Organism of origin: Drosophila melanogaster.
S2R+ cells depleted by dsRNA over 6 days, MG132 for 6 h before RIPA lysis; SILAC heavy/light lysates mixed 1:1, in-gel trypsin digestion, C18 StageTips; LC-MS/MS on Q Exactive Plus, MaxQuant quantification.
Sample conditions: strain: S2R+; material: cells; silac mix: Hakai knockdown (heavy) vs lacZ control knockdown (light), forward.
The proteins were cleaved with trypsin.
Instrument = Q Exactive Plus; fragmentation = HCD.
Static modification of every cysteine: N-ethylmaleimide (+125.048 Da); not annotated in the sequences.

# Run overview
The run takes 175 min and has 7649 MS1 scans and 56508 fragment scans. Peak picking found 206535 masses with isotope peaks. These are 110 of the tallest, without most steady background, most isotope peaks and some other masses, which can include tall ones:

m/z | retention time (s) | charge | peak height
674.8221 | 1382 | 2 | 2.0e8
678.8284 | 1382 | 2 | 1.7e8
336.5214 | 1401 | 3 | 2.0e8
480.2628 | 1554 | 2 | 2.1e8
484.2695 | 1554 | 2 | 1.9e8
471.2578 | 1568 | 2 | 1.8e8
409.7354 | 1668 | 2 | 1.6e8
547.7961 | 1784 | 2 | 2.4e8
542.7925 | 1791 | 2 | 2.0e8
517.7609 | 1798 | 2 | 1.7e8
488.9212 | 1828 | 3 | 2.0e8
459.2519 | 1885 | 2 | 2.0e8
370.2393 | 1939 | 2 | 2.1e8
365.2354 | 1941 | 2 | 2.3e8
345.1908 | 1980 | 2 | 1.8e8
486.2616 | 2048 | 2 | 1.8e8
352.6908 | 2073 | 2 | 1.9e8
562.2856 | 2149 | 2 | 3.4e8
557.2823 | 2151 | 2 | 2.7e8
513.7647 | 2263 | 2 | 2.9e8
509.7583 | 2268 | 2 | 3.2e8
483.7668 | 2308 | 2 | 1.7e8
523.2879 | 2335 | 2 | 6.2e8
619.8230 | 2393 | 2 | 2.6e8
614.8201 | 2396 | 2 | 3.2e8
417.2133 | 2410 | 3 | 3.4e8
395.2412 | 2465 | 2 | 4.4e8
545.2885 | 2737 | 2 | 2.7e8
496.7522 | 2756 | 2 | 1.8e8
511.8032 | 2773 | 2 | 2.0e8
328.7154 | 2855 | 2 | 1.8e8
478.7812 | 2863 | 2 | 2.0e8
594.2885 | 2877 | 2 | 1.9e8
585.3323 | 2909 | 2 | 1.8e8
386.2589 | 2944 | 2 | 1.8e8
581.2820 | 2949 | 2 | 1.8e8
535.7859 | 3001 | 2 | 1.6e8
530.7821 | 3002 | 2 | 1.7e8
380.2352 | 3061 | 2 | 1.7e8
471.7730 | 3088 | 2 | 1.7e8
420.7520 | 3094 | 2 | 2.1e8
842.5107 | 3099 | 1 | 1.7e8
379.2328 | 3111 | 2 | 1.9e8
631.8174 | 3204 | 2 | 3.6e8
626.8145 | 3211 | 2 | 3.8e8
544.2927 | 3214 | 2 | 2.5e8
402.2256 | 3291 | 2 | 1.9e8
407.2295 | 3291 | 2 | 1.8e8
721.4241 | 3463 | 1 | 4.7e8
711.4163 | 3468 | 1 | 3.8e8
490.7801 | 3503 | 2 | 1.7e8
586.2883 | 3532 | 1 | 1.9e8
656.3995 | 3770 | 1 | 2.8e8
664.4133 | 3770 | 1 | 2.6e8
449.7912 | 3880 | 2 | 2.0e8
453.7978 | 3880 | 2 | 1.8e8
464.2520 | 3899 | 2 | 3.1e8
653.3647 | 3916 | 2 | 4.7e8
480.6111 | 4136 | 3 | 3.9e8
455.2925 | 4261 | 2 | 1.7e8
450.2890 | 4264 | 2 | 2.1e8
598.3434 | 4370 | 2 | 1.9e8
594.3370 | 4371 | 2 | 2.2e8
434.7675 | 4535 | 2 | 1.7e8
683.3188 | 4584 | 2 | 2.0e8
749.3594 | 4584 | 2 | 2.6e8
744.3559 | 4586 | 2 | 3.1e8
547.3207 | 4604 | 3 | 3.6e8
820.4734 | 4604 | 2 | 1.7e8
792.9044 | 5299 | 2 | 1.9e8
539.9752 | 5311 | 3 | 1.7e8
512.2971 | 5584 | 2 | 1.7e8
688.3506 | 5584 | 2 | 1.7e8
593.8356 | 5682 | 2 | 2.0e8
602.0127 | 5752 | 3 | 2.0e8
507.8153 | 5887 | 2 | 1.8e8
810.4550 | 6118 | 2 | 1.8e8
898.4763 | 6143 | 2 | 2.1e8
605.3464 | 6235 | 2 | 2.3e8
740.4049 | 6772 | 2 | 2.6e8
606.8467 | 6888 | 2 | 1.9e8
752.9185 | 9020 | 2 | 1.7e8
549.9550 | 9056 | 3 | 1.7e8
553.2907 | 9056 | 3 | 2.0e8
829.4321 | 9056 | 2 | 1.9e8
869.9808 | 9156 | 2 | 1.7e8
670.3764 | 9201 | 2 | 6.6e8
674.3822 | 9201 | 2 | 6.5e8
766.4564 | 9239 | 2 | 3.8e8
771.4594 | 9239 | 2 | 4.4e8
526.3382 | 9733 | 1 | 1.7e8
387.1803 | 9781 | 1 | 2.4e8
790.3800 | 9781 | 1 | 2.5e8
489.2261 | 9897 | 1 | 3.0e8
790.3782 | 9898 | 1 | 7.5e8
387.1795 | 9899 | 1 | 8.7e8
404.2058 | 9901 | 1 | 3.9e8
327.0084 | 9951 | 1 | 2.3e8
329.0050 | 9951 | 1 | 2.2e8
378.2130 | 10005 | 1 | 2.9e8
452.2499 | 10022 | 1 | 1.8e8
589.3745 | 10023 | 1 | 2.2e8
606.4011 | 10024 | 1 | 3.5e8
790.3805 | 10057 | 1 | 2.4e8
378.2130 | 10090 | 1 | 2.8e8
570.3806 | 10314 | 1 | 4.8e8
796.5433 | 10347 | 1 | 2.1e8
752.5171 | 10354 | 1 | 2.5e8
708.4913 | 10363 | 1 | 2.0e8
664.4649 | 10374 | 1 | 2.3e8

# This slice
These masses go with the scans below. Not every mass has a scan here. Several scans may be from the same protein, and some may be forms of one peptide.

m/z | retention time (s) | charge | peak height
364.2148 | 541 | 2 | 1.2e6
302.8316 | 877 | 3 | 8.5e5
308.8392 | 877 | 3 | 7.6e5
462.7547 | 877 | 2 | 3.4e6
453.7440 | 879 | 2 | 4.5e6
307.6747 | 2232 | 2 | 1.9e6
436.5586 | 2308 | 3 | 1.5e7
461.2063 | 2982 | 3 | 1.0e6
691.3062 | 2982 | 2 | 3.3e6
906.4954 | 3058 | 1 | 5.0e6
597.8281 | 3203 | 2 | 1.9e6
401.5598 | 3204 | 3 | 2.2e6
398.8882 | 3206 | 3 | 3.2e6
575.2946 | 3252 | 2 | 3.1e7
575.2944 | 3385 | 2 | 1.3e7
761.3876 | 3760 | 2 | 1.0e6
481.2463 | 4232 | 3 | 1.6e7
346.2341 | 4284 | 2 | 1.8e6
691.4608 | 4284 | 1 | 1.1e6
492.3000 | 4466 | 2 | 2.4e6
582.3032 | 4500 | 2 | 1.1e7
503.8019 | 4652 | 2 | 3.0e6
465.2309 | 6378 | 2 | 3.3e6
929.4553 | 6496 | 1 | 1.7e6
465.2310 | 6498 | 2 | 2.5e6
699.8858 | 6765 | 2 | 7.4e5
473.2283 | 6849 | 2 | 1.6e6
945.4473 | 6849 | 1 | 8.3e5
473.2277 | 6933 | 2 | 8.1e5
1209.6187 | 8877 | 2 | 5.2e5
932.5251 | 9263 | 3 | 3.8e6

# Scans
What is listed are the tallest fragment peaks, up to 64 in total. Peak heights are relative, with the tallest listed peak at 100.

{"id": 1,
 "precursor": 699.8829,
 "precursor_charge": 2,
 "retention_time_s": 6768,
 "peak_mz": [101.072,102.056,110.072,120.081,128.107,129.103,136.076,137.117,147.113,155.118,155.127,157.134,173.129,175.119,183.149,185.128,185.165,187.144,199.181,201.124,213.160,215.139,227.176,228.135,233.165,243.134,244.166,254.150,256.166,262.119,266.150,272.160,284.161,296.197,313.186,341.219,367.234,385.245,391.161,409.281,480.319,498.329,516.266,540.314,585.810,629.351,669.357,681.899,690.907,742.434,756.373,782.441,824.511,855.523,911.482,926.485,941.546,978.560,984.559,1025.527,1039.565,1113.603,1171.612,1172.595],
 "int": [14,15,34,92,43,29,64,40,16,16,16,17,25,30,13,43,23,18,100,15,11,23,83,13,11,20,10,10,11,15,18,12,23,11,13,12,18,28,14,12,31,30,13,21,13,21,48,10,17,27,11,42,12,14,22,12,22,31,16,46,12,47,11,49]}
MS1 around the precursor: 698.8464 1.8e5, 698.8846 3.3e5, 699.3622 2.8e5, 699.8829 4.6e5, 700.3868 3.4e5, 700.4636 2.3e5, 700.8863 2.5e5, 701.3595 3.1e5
Best candidate: LLFNEIENIQR(+10.01) (0.90)
Peak identities: y(1) (185.128), y(2) (313.186), y(4) (540.314), y(5) (669.357), y(6) (782.441), y(7) (911.482), y(8) (1025.527), y(9) (1172.595), b(2) (227.176), a(2) (199.181), int FNE (391.161), imm(Q) (101.072), imm(E) (102.056), imm(F) (120.081)

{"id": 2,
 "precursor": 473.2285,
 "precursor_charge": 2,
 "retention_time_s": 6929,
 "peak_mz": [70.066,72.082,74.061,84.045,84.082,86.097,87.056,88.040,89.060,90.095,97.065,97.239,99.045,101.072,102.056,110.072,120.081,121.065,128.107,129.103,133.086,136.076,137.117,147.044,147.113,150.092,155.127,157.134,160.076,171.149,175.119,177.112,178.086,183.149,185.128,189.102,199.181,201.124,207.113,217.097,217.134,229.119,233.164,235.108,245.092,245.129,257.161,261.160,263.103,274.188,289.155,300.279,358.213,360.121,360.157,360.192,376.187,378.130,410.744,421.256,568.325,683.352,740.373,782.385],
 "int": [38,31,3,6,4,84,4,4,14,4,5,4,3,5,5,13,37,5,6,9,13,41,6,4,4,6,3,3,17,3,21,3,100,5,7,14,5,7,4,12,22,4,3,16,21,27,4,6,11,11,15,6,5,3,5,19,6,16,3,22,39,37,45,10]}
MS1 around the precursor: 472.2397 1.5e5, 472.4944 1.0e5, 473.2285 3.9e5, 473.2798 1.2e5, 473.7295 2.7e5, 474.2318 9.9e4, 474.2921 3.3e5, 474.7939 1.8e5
Best candidate: (+42.01)-YGDFFVR (0.85)
Peak identities: y(1) (175.119), y(2) (274.188), y(3) (421.256), y(4) (568.325), y(5) (683.352), y(6) (740.373), b(2) (263.103), b(3) (378.130), y(2)-NH3 (257.161), b(2)-H2O (245.092), b(3)-H2O (360.121), a(1) (178.086), a(2) (235.108), imm(V) (72.082), imm(D) (88.040), imm(F) (120.081), imm(Y) (136.076)

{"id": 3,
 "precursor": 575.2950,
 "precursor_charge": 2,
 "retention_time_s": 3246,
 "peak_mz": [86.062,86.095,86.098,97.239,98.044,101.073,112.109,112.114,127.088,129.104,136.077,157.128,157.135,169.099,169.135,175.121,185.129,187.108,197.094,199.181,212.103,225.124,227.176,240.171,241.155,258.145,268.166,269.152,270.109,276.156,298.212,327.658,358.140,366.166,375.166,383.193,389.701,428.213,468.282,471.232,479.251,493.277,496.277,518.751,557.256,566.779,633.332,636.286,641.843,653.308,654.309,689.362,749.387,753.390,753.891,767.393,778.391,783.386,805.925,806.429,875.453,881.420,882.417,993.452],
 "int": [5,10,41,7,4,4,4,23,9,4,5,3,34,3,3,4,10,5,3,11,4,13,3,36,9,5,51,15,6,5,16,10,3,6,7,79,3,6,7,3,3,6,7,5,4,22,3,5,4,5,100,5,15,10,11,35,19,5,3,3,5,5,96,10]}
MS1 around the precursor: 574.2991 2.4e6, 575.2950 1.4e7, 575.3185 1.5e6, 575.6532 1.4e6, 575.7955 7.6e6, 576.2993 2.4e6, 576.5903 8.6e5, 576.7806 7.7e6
Best candidate: IGPEEQTTFK (0.70)
Peak identities: y(4) (496.277), y(7) (882.417), y(9)++ (518.751), b(3) (268.166), b(6) (654.309), y(1)-H2O (129.104), y(4)-NH3 (479.251), a(3) (240.171), parent-NH3++ (566.779), imm(L/I) (86.095), imm(Q) (101.073)

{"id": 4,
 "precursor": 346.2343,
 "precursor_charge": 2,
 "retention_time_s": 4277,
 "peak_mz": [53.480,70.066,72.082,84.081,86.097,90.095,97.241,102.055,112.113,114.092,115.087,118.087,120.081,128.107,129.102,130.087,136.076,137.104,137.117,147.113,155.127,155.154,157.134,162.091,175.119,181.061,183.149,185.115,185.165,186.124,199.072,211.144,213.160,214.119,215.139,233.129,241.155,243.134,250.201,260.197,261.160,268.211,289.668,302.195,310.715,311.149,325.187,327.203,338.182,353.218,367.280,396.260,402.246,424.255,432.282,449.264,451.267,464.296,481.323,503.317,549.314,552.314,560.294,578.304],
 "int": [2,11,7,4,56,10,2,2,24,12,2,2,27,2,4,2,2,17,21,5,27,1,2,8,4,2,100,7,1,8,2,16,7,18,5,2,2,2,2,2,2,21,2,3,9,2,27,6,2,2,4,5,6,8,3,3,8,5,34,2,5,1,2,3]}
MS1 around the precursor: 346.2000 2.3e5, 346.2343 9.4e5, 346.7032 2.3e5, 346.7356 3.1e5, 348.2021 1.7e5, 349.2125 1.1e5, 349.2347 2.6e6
Best candidate: VPAGVLK(+8.01) (0.85)
Peak identities: y(1) (155.127), y(2) (268.211), y(3) (367.280), b(4) (325.187), b(5) (424.255), y(1)-H2O (137.117), y(2)-H2O (250.201), a(5) (396.260), imm(P) (70.066), imm(V) (72.082), imm(L/I) (86.097)

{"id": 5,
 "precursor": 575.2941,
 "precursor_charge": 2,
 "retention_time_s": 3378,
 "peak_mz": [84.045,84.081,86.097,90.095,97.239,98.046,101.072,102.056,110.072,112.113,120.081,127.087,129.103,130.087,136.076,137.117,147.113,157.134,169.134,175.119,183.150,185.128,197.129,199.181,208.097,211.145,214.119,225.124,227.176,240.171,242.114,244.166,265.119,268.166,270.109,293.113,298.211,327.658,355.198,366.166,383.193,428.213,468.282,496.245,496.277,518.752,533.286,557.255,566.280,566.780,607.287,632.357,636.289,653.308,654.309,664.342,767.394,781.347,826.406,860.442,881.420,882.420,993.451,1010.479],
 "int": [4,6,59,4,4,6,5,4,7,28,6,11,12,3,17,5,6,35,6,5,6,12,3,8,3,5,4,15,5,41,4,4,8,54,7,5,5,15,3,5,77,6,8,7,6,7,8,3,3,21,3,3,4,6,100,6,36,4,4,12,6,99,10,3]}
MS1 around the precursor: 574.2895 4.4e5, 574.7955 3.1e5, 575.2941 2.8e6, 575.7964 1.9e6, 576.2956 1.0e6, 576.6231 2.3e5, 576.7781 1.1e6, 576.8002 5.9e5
Best candidate: IGPEEQTTFK (0.60)
Peak identities: y(1) (147.113), y(4) (496.277), y(7) (882.420), y(9)++ (518.752), b(3) (268.166), b(6) (654.309), y(1)-H2O (129.103), y(1)-NH3 (130.087), a(3) (240.171), parent-NH3++ (566.780), imm(E-H2O) (84.045), imm(K-NH3) (84.081), imm(L/I) (86.097), imm(Q) (101.072), imm(E) (102.056), imm(F) (120.081)

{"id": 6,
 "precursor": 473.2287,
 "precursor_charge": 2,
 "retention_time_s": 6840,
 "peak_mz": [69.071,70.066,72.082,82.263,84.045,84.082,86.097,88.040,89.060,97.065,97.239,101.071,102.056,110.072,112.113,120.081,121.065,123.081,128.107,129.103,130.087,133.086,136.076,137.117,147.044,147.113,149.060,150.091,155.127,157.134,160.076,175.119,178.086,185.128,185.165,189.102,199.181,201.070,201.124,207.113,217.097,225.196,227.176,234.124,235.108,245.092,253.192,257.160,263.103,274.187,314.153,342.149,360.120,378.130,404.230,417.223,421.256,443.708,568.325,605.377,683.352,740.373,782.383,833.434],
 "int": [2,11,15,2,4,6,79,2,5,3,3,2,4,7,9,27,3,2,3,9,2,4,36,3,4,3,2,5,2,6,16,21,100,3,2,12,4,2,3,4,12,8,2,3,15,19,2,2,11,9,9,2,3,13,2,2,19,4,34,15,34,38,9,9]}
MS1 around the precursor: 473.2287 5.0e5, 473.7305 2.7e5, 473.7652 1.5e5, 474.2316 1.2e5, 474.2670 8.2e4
The same precursor as scan 2. Shared peaks include that scan's b(2), b(3), y(1), y(2), y(3), y(4), y(5) and y(6).
Best candidate: (+42.01)-YGDFFVR (0.85)
Peak identities: y(1) (175.119), y(2) (274.187), y(3) (421.256), y(4) (568.325), y(5) (683.352), y(6) (740.373), b(2) (263.103), b(3) (378.130), y(2)-NH3 (257.160), y(3)-NH3 (404.230), b(2)-H2O (245.092), b(3)-H2O (360.120), a(1) (178.086), a(2) (235.108), imm(V) (72.082), imm(D) (88.040), imm(F) (120.081), imm(Y) (136.076)

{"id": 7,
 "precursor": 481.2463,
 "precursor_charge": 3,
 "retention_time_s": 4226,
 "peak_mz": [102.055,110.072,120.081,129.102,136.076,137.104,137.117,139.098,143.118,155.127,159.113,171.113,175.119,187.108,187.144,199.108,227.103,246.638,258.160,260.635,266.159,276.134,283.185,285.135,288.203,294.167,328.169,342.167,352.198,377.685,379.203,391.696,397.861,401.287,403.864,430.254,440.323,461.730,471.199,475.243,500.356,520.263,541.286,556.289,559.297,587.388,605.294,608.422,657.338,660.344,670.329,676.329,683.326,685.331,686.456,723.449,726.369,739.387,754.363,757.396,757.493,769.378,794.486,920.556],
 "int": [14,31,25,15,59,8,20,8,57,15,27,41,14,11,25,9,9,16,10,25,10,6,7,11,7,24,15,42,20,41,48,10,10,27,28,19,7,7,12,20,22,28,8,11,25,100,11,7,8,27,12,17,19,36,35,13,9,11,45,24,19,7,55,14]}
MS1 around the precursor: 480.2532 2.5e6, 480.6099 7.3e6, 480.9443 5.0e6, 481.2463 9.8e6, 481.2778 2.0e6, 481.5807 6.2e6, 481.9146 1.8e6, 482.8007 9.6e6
Best candidate: unknown
Some peaks fit a peptide that may have been co-isolated: RHPEYAVSVLLR (3+), giving y(1) (175.119), y(2) (288.203), b(2) (294.167), y(3) (401.287), y(4) (500.356), b(4) (520.263), y(5) (587.388), b(5) (683.326), y(6) (686.456), b(6) (754.363), y(7) (757.493), y(8) (920.556)

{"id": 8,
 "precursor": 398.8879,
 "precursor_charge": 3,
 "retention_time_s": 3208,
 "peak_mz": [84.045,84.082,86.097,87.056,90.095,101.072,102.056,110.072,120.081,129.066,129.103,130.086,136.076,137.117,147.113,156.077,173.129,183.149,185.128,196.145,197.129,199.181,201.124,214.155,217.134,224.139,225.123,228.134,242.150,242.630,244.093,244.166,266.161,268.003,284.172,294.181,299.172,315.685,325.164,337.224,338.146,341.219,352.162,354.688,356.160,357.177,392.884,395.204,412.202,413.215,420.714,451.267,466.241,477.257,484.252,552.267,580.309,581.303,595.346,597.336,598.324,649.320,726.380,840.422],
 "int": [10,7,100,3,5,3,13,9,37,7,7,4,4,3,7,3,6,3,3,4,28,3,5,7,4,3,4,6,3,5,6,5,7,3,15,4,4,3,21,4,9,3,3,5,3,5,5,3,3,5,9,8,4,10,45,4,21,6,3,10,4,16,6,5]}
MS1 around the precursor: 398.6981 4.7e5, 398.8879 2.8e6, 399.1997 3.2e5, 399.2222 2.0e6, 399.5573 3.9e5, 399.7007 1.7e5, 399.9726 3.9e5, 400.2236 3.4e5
Best candidate: QLLQDEHLAK (0.90)
Peak identities: y(1) (147.113), y(5) (597.336), y(5)++ (299.172), y(7) (840.422), y(7)++ (420.714), y(8)++ (477.257), b(2) (242.150), b(5) (598.324), y(1)-H2O (129.103), y(1)-NH3 (130.086), y(2)-NH3 (201.124), y(4)-NH3 (451.267), y(7)-NH3++ (412.202), b(2)-H2O (224.139), b(2)-NH3 (225.123), b(3)-H2O (337.224), b(5)-H2O (580.309), a(1) (101.072), a(2) (214.155), parent-H2O+++ (392.884), int LA (185.128), int QD (244.093), int LQD (357.177), imm(E-H2O) (84.045), imm(K-NH3) (84.082), imm(L/I) (86.097), imm(E) (102.056), imm(H) (110.072)

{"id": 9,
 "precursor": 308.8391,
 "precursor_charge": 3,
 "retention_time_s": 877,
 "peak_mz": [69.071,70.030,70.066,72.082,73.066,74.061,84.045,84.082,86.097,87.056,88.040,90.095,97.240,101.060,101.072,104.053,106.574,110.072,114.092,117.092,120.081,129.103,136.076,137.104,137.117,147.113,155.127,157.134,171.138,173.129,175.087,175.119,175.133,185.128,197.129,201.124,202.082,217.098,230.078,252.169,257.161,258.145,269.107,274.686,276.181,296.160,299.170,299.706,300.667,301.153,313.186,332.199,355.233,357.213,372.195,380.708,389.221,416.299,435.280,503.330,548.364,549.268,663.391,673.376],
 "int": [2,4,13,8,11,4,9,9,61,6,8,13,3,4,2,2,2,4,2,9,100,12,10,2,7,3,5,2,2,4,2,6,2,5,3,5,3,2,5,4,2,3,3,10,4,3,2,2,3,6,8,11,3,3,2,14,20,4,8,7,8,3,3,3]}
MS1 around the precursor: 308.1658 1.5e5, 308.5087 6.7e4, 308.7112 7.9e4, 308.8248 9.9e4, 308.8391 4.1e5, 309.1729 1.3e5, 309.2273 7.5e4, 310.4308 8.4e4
Best candidate: FNDLNR(+10.01)K(+8.01) (0.95)
Peak identities: y(1) (155.127), y(3) (435.280), y(4) (548.364), y(4)++ (274.686), y(5) (663.391), y(5)++ (332.199), y(6)++ (389.221), y(1)-H2O (137.117), y(6)-NH3++ (380.708), int ND-CO (202.082), int ND (230.078), imm(L/I) (86.097), imm(N) (87.056), imm(D) (88.040), imm(F) (120.081)

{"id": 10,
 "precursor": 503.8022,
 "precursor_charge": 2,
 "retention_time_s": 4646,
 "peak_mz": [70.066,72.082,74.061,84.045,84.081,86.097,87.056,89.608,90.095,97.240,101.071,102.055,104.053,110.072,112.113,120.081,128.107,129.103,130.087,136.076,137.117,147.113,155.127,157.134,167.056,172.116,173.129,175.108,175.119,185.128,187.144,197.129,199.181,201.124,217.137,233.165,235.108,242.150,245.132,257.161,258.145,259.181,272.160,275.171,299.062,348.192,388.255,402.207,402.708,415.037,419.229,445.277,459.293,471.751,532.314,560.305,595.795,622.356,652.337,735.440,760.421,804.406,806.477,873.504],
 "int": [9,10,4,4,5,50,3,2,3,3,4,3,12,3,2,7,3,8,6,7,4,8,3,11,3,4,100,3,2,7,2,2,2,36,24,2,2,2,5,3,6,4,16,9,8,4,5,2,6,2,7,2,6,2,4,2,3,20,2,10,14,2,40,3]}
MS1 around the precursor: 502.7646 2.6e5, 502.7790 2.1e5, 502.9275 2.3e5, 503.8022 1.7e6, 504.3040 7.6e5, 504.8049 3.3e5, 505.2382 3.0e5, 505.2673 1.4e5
Best candidate: SIAIYALQK (0.99)
Peak identities: y(1) (147.113), y(2) (275.171), y(3) (388.255), y(4) (459.293), y(5) (622.356), y(6) (735.440), y(7) (806.477), b(2) (201.124), b(3) (272.160), y(1)-H2O (129.103), y(1)-NH3 (130.087), y(2)-H2O (257.161), y(2)-NH3 (258.145), a(2) (173.129), int IA-CO (157.134), int IA (185.128), int YA (235.108), int LQ (242.150), int AIY (348.192), int AIYA (419.229), imm(Q-NH3) (84.045), imm(K-NH3) (84.081), imm(L/I) (86.097), imm(Q) (101.071), imm(Y) (136.076)

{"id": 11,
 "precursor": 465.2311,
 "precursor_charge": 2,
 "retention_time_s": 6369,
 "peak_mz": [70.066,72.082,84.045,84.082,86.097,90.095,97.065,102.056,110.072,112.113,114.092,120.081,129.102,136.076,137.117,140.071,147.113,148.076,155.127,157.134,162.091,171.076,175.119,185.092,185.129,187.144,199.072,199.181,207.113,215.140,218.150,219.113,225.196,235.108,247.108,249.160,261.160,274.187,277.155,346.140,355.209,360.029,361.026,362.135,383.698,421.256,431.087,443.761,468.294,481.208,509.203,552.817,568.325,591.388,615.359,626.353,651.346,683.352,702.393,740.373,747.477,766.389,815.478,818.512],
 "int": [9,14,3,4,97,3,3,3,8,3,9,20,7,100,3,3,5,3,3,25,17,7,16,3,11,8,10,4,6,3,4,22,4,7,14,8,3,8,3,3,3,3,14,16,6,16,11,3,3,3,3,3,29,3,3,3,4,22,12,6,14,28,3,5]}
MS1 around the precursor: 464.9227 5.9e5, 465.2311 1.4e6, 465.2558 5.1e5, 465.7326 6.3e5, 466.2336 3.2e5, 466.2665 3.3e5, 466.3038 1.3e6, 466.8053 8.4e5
Relative to scan 2, the neutral mass is about 15.99 Da lighter. The peaks in common include that scan's y(1), y(2), y(3), y(4), y(5) and y(6). Moved by the same mass: scan 2's b(2) to 247.108, b(3) to 362.135.
Best candidate: (+26.02)-YGDFFVR (0.80)
Peak identities: y(1) (175.119), y(2) (274.187), y(3) (421.256), y(4) (568.325), y(5) (683.352), y(6) (740.373), b(2) (247.108), b(3) (362.135), b(4) (509.203), a(1) (162.091), a(2) (219.113), a(4) (481.208), imm(V) (72.082), imm(F) (120.081), imm(Y) (136.076)

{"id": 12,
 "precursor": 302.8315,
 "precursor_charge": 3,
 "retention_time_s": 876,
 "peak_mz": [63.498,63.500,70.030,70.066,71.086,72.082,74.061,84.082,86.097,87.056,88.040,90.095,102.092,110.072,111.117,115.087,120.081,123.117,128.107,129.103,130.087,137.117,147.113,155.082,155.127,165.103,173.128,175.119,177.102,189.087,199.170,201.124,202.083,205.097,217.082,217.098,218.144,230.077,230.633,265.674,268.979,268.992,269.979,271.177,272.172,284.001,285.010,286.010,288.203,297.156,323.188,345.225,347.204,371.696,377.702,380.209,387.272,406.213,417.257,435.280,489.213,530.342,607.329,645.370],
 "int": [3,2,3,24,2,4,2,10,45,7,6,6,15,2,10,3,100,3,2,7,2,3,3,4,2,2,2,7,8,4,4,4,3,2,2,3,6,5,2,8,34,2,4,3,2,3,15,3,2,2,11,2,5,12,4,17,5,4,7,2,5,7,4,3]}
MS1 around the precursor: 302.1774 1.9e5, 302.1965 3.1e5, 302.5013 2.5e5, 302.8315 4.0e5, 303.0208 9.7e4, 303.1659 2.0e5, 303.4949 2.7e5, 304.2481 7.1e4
Relative to scan 9, the neutral mass is about 18.02 Da lighter. Shifted by that mass, divided by the ion's charge: scan 9's y(3) to 417.257, y(4) to 530.342, y(4)++ to 265.674, y(5) to 645.370, y(5)++ to 323.188.
Best candidate: FNDLNRK (0.98)
Peak identities: y(1) (147.113), y(1)++ (74.061), y(3) (417.257), y(4) (530.342), y(4)++ (265.674), y(5) (645.370), y(5)++ (323.188), y(6)++ (380.209), y(1)-H2O (129.103), y(1)-NH3 (130.087), y(6)-NH3++ (371.696), parent-NH3+++ (297.156), int ND-CO (202.083), int ND (230.077), imm(K-NH3) (84.082), imm(L/I) (86.097), imm(N) (87.056), imm(D) (88.040), imm(F) (120.081)

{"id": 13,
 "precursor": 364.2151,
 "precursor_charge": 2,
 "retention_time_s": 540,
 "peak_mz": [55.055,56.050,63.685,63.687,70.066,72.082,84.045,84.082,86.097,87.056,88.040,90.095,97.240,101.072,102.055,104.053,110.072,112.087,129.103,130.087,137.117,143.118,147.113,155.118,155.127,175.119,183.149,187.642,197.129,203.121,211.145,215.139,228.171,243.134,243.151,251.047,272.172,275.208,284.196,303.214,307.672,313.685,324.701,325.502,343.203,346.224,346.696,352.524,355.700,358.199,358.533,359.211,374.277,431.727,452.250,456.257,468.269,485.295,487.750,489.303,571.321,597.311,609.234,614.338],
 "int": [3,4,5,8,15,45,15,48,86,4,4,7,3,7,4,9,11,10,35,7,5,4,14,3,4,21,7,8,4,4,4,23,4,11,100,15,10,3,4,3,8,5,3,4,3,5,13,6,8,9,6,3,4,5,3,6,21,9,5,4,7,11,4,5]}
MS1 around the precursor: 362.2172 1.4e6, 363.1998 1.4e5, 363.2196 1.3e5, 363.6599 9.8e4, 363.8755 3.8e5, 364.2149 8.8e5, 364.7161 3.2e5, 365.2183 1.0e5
Best candidate: no confident match

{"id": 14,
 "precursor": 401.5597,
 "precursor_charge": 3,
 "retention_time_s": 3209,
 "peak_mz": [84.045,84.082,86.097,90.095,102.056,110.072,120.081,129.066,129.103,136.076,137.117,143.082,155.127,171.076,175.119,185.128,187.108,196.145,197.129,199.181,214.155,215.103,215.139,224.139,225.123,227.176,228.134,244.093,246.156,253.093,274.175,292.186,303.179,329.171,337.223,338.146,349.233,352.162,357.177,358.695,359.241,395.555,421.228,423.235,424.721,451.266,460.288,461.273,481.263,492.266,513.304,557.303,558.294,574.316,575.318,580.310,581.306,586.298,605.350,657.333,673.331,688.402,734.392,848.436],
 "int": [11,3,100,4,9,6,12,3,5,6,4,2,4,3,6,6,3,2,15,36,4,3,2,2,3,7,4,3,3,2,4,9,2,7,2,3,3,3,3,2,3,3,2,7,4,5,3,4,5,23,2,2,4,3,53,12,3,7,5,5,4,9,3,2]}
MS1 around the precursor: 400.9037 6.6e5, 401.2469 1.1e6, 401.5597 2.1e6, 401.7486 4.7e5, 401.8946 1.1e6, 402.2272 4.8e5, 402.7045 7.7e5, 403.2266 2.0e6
Best candidate: QLLQDEHLAK(+8.01) (0.45)
Peak identities: y(1) (155.127), y(5) (605.350), y(5)++ (303.179), y(7) (848.436), y(7)++ (424.721), y(8)++ (481.263), y(1)-H2O (137.117), b(2)-H2O (224.139), b(2)-NH3 (225.123), b(3)-H2O (337.223), b(5)-H2O (580.310), a(2) (214.155), parent-H2O+++ (395.555), int LQD (357.177), imm(E-H2O) (84.045), imm(L/I) (86.097), imm(E) (102.056), imm(H) (110.072)

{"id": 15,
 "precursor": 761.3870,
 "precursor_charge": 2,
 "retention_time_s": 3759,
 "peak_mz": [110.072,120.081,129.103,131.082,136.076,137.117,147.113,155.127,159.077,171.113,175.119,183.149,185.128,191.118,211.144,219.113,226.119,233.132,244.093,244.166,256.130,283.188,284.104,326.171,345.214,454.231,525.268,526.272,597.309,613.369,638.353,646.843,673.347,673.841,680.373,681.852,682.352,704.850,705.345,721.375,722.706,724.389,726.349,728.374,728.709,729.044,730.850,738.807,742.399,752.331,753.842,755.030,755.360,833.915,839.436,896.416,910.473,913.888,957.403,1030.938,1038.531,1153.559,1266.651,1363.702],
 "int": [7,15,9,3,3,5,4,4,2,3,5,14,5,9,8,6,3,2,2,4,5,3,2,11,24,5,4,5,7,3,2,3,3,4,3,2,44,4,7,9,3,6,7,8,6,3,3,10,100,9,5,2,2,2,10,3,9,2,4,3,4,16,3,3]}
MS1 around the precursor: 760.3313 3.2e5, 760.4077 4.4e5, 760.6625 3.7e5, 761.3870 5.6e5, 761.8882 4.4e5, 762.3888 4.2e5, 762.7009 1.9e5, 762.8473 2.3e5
Best candidate: SAPIDQALEANEQK(+8.01) (0.99)
Peak identities: y(1) (155.127), y(2) (283.188), y(4) (526.272), y(5) (597.309), y(6) (726.349), y(7) (839.436), y(8) (910.473), y(9) (1038.531), y(10) (1153.559), y(11) (1266.651), y(12) (1363.702), y(12)++ (682.352), b(2) (159.077), b(3) (256.130), y(1)-H2O (137.117), y(12)-H2O++ (673.347), y(12)-NH3++ (673.841), a(2) (131.082), int PID (326.171), int PIDQ (454.231), int PIDQA (525.268), int PIDQAL (638.353)

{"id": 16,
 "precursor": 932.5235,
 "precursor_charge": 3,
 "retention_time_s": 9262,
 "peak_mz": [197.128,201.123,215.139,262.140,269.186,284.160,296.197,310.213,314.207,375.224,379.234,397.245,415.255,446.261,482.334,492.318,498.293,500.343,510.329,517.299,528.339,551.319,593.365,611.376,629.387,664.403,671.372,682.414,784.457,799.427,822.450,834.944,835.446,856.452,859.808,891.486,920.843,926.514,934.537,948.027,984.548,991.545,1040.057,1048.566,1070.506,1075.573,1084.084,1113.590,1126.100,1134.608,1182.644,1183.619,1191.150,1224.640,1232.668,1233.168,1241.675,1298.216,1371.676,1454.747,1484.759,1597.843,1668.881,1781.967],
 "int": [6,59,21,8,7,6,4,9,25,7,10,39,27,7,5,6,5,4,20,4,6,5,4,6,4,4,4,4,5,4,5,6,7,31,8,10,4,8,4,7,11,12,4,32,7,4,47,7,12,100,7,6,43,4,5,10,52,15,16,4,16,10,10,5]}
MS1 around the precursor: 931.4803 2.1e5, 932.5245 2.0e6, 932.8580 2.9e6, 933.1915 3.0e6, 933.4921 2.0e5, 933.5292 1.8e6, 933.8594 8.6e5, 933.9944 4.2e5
Best candidate: SLLTLTANSLLALLEEEKPNQAAIDK (0.99)
Peak identities: y(2) (262.140), y(3) (375.224), y(4) (446.261), y(5) (517.299), y(8) (856.452), y(9) (984.548), y(10) (1113.590), y(12) (1371.676), y(13) (1484.759), y(14) (1597.843), y(14)++ (799.427), y(15) (1668.881), y(15)++ (834.944), y(16) (1781.967), y(16)++ (891.486), y(17)++ (948.027), y(18)++ (991.545), y(19)++ (1048.566), y(20)++ (1084.084), y(21)++ (1134.608), y(22)++ (1191.150), y(23)++ (1241.675), y(24)++ (1298.216), b(2) (201.123), b(3) (314.207), b(4) (415.255), b(5) (528.339), b(6) (629.387), y(19)-NH3++ (1040.057), y(20)-NH3++ (1075.573), y(21)-NH3++ (1126.100), y(22)-NH3++ (1182.644), y(23)-H2O++ (1232.668), y(23)-NH3++ (1233.168), b(3)-H2O (296.197), b(4)-H2O (397.245), b(5)-H2O (510.329), b(6)-H2O (611.376), b(7)-H2O (682.414), a(5) (500.343), parent-H2O+++ (926.514), int LT-H2O (197.128), int LT (215.139), y(15)++ isotope (835.446)

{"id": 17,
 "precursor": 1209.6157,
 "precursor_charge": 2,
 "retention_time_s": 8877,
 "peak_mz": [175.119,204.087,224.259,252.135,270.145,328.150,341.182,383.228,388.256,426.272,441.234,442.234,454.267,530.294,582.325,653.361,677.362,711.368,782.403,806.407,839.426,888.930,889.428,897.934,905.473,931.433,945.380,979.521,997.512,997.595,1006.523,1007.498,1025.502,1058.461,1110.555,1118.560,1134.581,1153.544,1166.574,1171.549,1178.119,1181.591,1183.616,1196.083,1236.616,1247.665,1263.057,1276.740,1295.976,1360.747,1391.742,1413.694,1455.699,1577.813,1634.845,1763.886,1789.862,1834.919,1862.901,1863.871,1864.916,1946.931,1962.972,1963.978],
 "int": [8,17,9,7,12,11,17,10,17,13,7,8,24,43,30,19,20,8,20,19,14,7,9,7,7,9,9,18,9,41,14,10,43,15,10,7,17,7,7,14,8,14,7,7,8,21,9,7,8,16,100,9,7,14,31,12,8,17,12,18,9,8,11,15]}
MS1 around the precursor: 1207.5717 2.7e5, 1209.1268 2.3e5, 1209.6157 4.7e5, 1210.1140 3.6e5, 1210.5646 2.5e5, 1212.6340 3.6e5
Best candidate: (+42.01)-LNTSEENDLLLQTVEFPQGTK (0.85)
Peak identities: y(5) (530.294), y(6) (677.362), y(7) (806.407), y(8) (905.473), y(9) (1006.523), y(10) (1134.581), y(11) (1247.665), y(12) (1360.747), b(2) (270.145), b(8) (945.380), b(9) (1058.461), b(10) (1171.549), b(2)-H2O (252.135), b(10)-H2O (1153.544)

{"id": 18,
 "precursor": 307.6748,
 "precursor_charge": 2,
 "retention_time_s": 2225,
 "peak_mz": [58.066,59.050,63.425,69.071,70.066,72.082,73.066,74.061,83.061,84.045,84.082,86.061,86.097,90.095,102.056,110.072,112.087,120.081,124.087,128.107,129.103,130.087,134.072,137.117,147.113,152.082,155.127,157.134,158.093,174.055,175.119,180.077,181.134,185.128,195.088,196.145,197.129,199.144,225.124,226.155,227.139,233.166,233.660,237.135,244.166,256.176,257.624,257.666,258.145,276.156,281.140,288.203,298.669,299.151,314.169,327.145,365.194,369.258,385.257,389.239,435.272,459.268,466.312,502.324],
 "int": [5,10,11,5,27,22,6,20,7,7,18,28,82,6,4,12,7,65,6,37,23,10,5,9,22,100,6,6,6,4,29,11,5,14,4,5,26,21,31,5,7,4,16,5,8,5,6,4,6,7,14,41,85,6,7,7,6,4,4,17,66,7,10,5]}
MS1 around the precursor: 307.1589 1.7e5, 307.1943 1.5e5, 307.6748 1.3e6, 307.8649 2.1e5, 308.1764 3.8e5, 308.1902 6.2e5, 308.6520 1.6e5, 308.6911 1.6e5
Best candidate: no peptide assigned

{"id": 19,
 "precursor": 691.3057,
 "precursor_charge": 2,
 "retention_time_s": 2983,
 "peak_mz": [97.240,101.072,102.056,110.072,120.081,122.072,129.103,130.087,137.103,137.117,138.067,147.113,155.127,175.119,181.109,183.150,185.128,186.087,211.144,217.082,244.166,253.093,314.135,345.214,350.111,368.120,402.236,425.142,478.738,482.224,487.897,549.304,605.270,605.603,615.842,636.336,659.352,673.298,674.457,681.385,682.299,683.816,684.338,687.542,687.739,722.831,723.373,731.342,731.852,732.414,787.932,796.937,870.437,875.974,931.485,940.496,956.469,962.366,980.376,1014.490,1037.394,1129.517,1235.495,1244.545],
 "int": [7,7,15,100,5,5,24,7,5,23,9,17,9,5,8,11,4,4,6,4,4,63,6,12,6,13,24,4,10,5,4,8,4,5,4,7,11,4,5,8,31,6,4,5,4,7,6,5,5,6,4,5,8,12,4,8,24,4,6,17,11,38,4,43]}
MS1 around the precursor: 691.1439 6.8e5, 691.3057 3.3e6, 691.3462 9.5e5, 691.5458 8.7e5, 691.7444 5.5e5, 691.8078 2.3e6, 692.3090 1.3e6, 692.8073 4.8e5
Best candidate: HDDGSFSSFGPTK (0.99)
Peak identities: y(1) (147.113), y(3) (345.214), y(4) (402.236), y(5) (549.304), y(6) (636.336), y(7) (723.373), y(8) (870.437), y(10) (1014.490), y(11) (1129.517), y(12) (1244.545), b(2) (253.093), b(3) (368.120), b(4) (425.142), b(9) (980.376), b(10) (1037.394), b(12) (1235.495), y(1)-H2O (129.103), y(1)-NH3 (130.087), b(3)-H2O (350.111), b(9)-H2O (962.366), parent-H2O++ (682.299), imm(H) (110.072), imm(F) (120.081)

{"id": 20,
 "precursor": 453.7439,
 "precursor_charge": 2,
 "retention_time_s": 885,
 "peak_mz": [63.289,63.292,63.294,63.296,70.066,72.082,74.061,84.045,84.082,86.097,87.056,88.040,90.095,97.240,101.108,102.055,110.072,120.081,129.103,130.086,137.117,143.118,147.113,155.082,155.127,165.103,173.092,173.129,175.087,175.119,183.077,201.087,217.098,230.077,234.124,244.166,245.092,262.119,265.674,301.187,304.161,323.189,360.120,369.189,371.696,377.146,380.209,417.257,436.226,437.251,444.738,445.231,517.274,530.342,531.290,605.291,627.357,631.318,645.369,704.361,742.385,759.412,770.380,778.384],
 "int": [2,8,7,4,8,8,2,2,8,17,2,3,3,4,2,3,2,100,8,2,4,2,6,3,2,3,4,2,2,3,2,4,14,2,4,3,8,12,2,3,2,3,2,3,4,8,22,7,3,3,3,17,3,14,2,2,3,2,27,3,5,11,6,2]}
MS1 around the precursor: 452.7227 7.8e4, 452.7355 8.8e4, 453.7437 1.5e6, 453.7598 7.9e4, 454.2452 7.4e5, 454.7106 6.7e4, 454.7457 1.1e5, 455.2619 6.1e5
Same neutral mass as scan 12, at another charge and at about the same time. Recurring here: scan 12's y(1), y(3), y(4), y(4)++, y(5), y(5)++ and y(6)++.
Best candidate: FNDLNRK (0.95)
Peak identities: y(1) (147.113), y(3) (417.257), y(4) (530.342), y(4)++ (265.674), y(5) (645.369), y(5)++ (323.189), y(6) (759.412), y(6)++ (380.209), b(2) (262.119), b(3) (377.146), y(1)-H2O (129.103), y(1)-NH3 (130.086), y(5)-H2O (627.357), y(6)-NH3 (742.385), y(6)-NH3++ (371.696), b(2)-NH3 (245.092), b(3)-NH3 (360.120), a(2) (234.124), parent-H2O++ (444.738), parent-NH3++ (445.231), int ND (230.077), imm(K-NH3) (84.082), imm(L/I) (86.097), imm(N) (87.056), imm(D) (88.040), imm(K) (101.108), imm(F) (120.081)

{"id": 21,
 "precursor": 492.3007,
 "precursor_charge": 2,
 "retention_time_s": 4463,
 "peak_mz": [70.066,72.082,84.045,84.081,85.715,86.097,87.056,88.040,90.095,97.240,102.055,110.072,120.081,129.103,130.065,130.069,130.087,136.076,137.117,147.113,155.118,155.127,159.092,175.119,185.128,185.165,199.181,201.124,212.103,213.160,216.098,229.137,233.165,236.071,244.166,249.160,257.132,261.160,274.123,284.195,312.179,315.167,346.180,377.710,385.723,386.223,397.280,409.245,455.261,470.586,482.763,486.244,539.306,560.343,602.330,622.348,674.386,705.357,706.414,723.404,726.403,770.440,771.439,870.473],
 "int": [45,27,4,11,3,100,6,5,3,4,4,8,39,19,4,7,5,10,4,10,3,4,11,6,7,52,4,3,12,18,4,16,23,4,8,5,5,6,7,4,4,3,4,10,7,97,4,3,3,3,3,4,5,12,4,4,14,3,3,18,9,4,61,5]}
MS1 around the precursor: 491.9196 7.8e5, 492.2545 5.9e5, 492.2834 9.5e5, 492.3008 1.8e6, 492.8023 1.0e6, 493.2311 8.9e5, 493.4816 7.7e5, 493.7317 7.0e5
Best candidate: LVPNYLVR(+10.01) (0.99)
Peak identities: y(1) (185.128), y(2) (284.195), y(3) (397.280), y(4) (560.343), y(5) (674.386), y(6) (771.439), y(6)++ (386.223), b(2) (213.160), y(6)-NH3++ (377.710), a(2) (185.165), int PN (212.103), imm(P) (70.066), imm(V) (72.082), imm(L/I) (86.097), imm(N) (87.056), imm(Y) (136.076)

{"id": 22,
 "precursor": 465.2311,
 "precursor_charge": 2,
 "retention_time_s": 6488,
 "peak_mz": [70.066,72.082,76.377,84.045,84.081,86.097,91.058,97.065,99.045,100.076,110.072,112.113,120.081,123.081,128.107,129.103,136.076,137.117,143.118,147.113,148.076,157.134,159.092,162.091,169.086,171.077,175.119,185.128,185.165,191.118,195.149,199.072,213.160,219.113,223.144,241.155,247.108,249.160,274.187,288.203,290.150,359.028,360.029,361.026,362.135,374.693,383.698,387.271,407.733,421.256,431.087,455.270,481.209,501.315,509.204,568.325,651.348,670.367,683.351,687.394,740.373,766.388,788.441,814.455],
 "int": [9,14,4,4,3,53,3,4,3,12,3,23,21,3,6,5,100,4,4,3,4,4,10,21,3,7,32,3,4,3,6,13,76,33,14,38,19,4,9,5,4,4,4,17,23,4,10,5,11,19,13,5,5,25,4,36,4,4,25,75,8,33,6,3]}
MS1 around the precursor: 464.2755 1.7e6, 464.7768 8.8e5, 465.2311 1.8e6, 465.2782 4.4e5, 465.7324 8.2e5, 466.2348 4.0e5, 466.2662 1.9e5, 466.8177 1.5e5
Against scan 2, this peptide measures about 15.99 Da lighter. The peaks in common include that scan's y(1), y(2), y(3), y(4), y(5) and y(6). Shifted by that mass: that scan's b(2) to 247.108, b(3) to 362.135.
Best candidate: (+26.02)-YGDFFVR (0.85)
Peak identities: y(1) (175.119), y(2) (274.187), y(3) (421.256), y(4) (568.325), y(5) (683.351), y(6) (740.373), b(2) (247.108), b(3) (362.135), b(4) (509.204), a(1) (162.091), a(2) (219.113), a(4) (481.209), imm(V) (72.082), imm(F) (120.081), imm(Y) (136.076)

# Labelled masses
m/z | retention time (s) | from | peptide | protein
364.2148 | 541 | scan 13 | unassigned | -
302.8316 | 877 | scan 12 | FNDLNRK | eIF3l
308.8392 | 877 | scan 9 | FNDLNR(+10.01)K(+8.01) | eIF3l
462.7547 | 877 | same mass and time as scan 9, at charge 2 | FNDLNR(+10.01)K(+8.01) | eIF3l
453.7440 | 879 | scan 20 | FNDLNRK | eIF3l
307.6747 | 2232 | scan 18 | unassigned | -
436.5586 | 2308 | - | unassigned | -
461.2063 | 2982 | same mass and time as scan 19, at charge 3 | HDDGSFSSFGPTK | Tep4
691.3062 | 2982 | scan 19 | HDDGSFSSFGPTK | Tep4
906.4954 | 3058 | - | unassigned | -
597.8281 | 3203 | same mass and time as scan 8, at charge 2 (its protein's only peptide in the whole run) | QLLQDEHLAK | Ppt1 (rests on one peptide)
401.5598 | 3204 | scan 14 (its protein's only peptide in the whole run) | QLLQDEHLAK(+8.01) (only a guess) | Ppt1, if the peptide is right (rests on one peptide)
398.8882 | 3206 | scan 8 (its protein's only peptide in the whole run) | QLLQDEHLAK | Ppt1 (rests on one peptide)
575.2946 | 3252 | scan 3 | IGPEEQTTFK (uncertain) | sls, if the peptide is right
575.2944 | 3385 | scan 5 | IGPEEQTTFK (uncertain) | sls, if the peptide is right
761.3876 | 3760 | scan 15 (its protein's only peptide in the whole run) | SAPIDQALEANEQK(+8.01) | TBC1D5 (rests on one peptide)
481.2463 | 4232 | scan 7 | unassigned | -
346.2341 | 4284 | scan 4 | VPAGVLK(+8.01) | sls
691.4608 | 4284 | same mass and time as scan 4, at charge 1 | VPAGVLK(+8.01) | sls
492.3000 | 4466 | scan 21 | LVPNYLVR(+10.01) | Tep4
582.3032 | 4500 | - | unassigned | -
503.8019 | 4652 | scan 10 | SIAIYALQK | Tep4
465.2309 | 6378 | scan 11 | (+26.02)-YGDFFVR (uncertain) | eIF3l, if the peptide is right
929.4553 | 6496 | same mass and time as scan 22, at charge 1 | (+26.02)-YGDFFVR | eIF3l
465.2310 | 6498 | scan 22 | (+26.02)-YGDFFVR | eIF3l
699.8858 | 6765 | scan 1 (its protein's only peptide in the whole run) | LLFNEIENIQR(+10.01) | arm (rests on one peptide)
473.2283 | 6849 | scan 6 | (+42.01)-YGDFFVR | eIF3l
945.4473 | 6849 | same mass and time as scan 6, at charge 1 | (+42.01)-YGDFFVR | eIF3l
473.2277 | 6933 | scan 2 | (+42.01)-YGDFFVR | eIF3l
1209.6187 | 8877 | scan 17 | (+42.01)-LNTSEENDLLLQTVEFPQGTK | Tep4
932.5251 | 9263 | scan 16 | SLLTLTANSLLALLEEEKPNQAAIDK | Tep4

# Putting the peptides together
- Scans 2, 6, 9, 12, 20 and 22: 2 peptides of Eukaryotic translation initiation factor 3 subunit L (eIF3l, Q9VTU4). These scans cover residues 516-522 and 527-533 of its 539 residues. Scan 11 may belong here too.
- Scans 10, 16, 17, 19 and 21: 5 peptides of TEP1-F (Tep4, M9PDR0). These scans cover residues 1004-1011, 1044-1056, 1122-1147, 1166-1174 and 1306-1326 of its 1498 residues.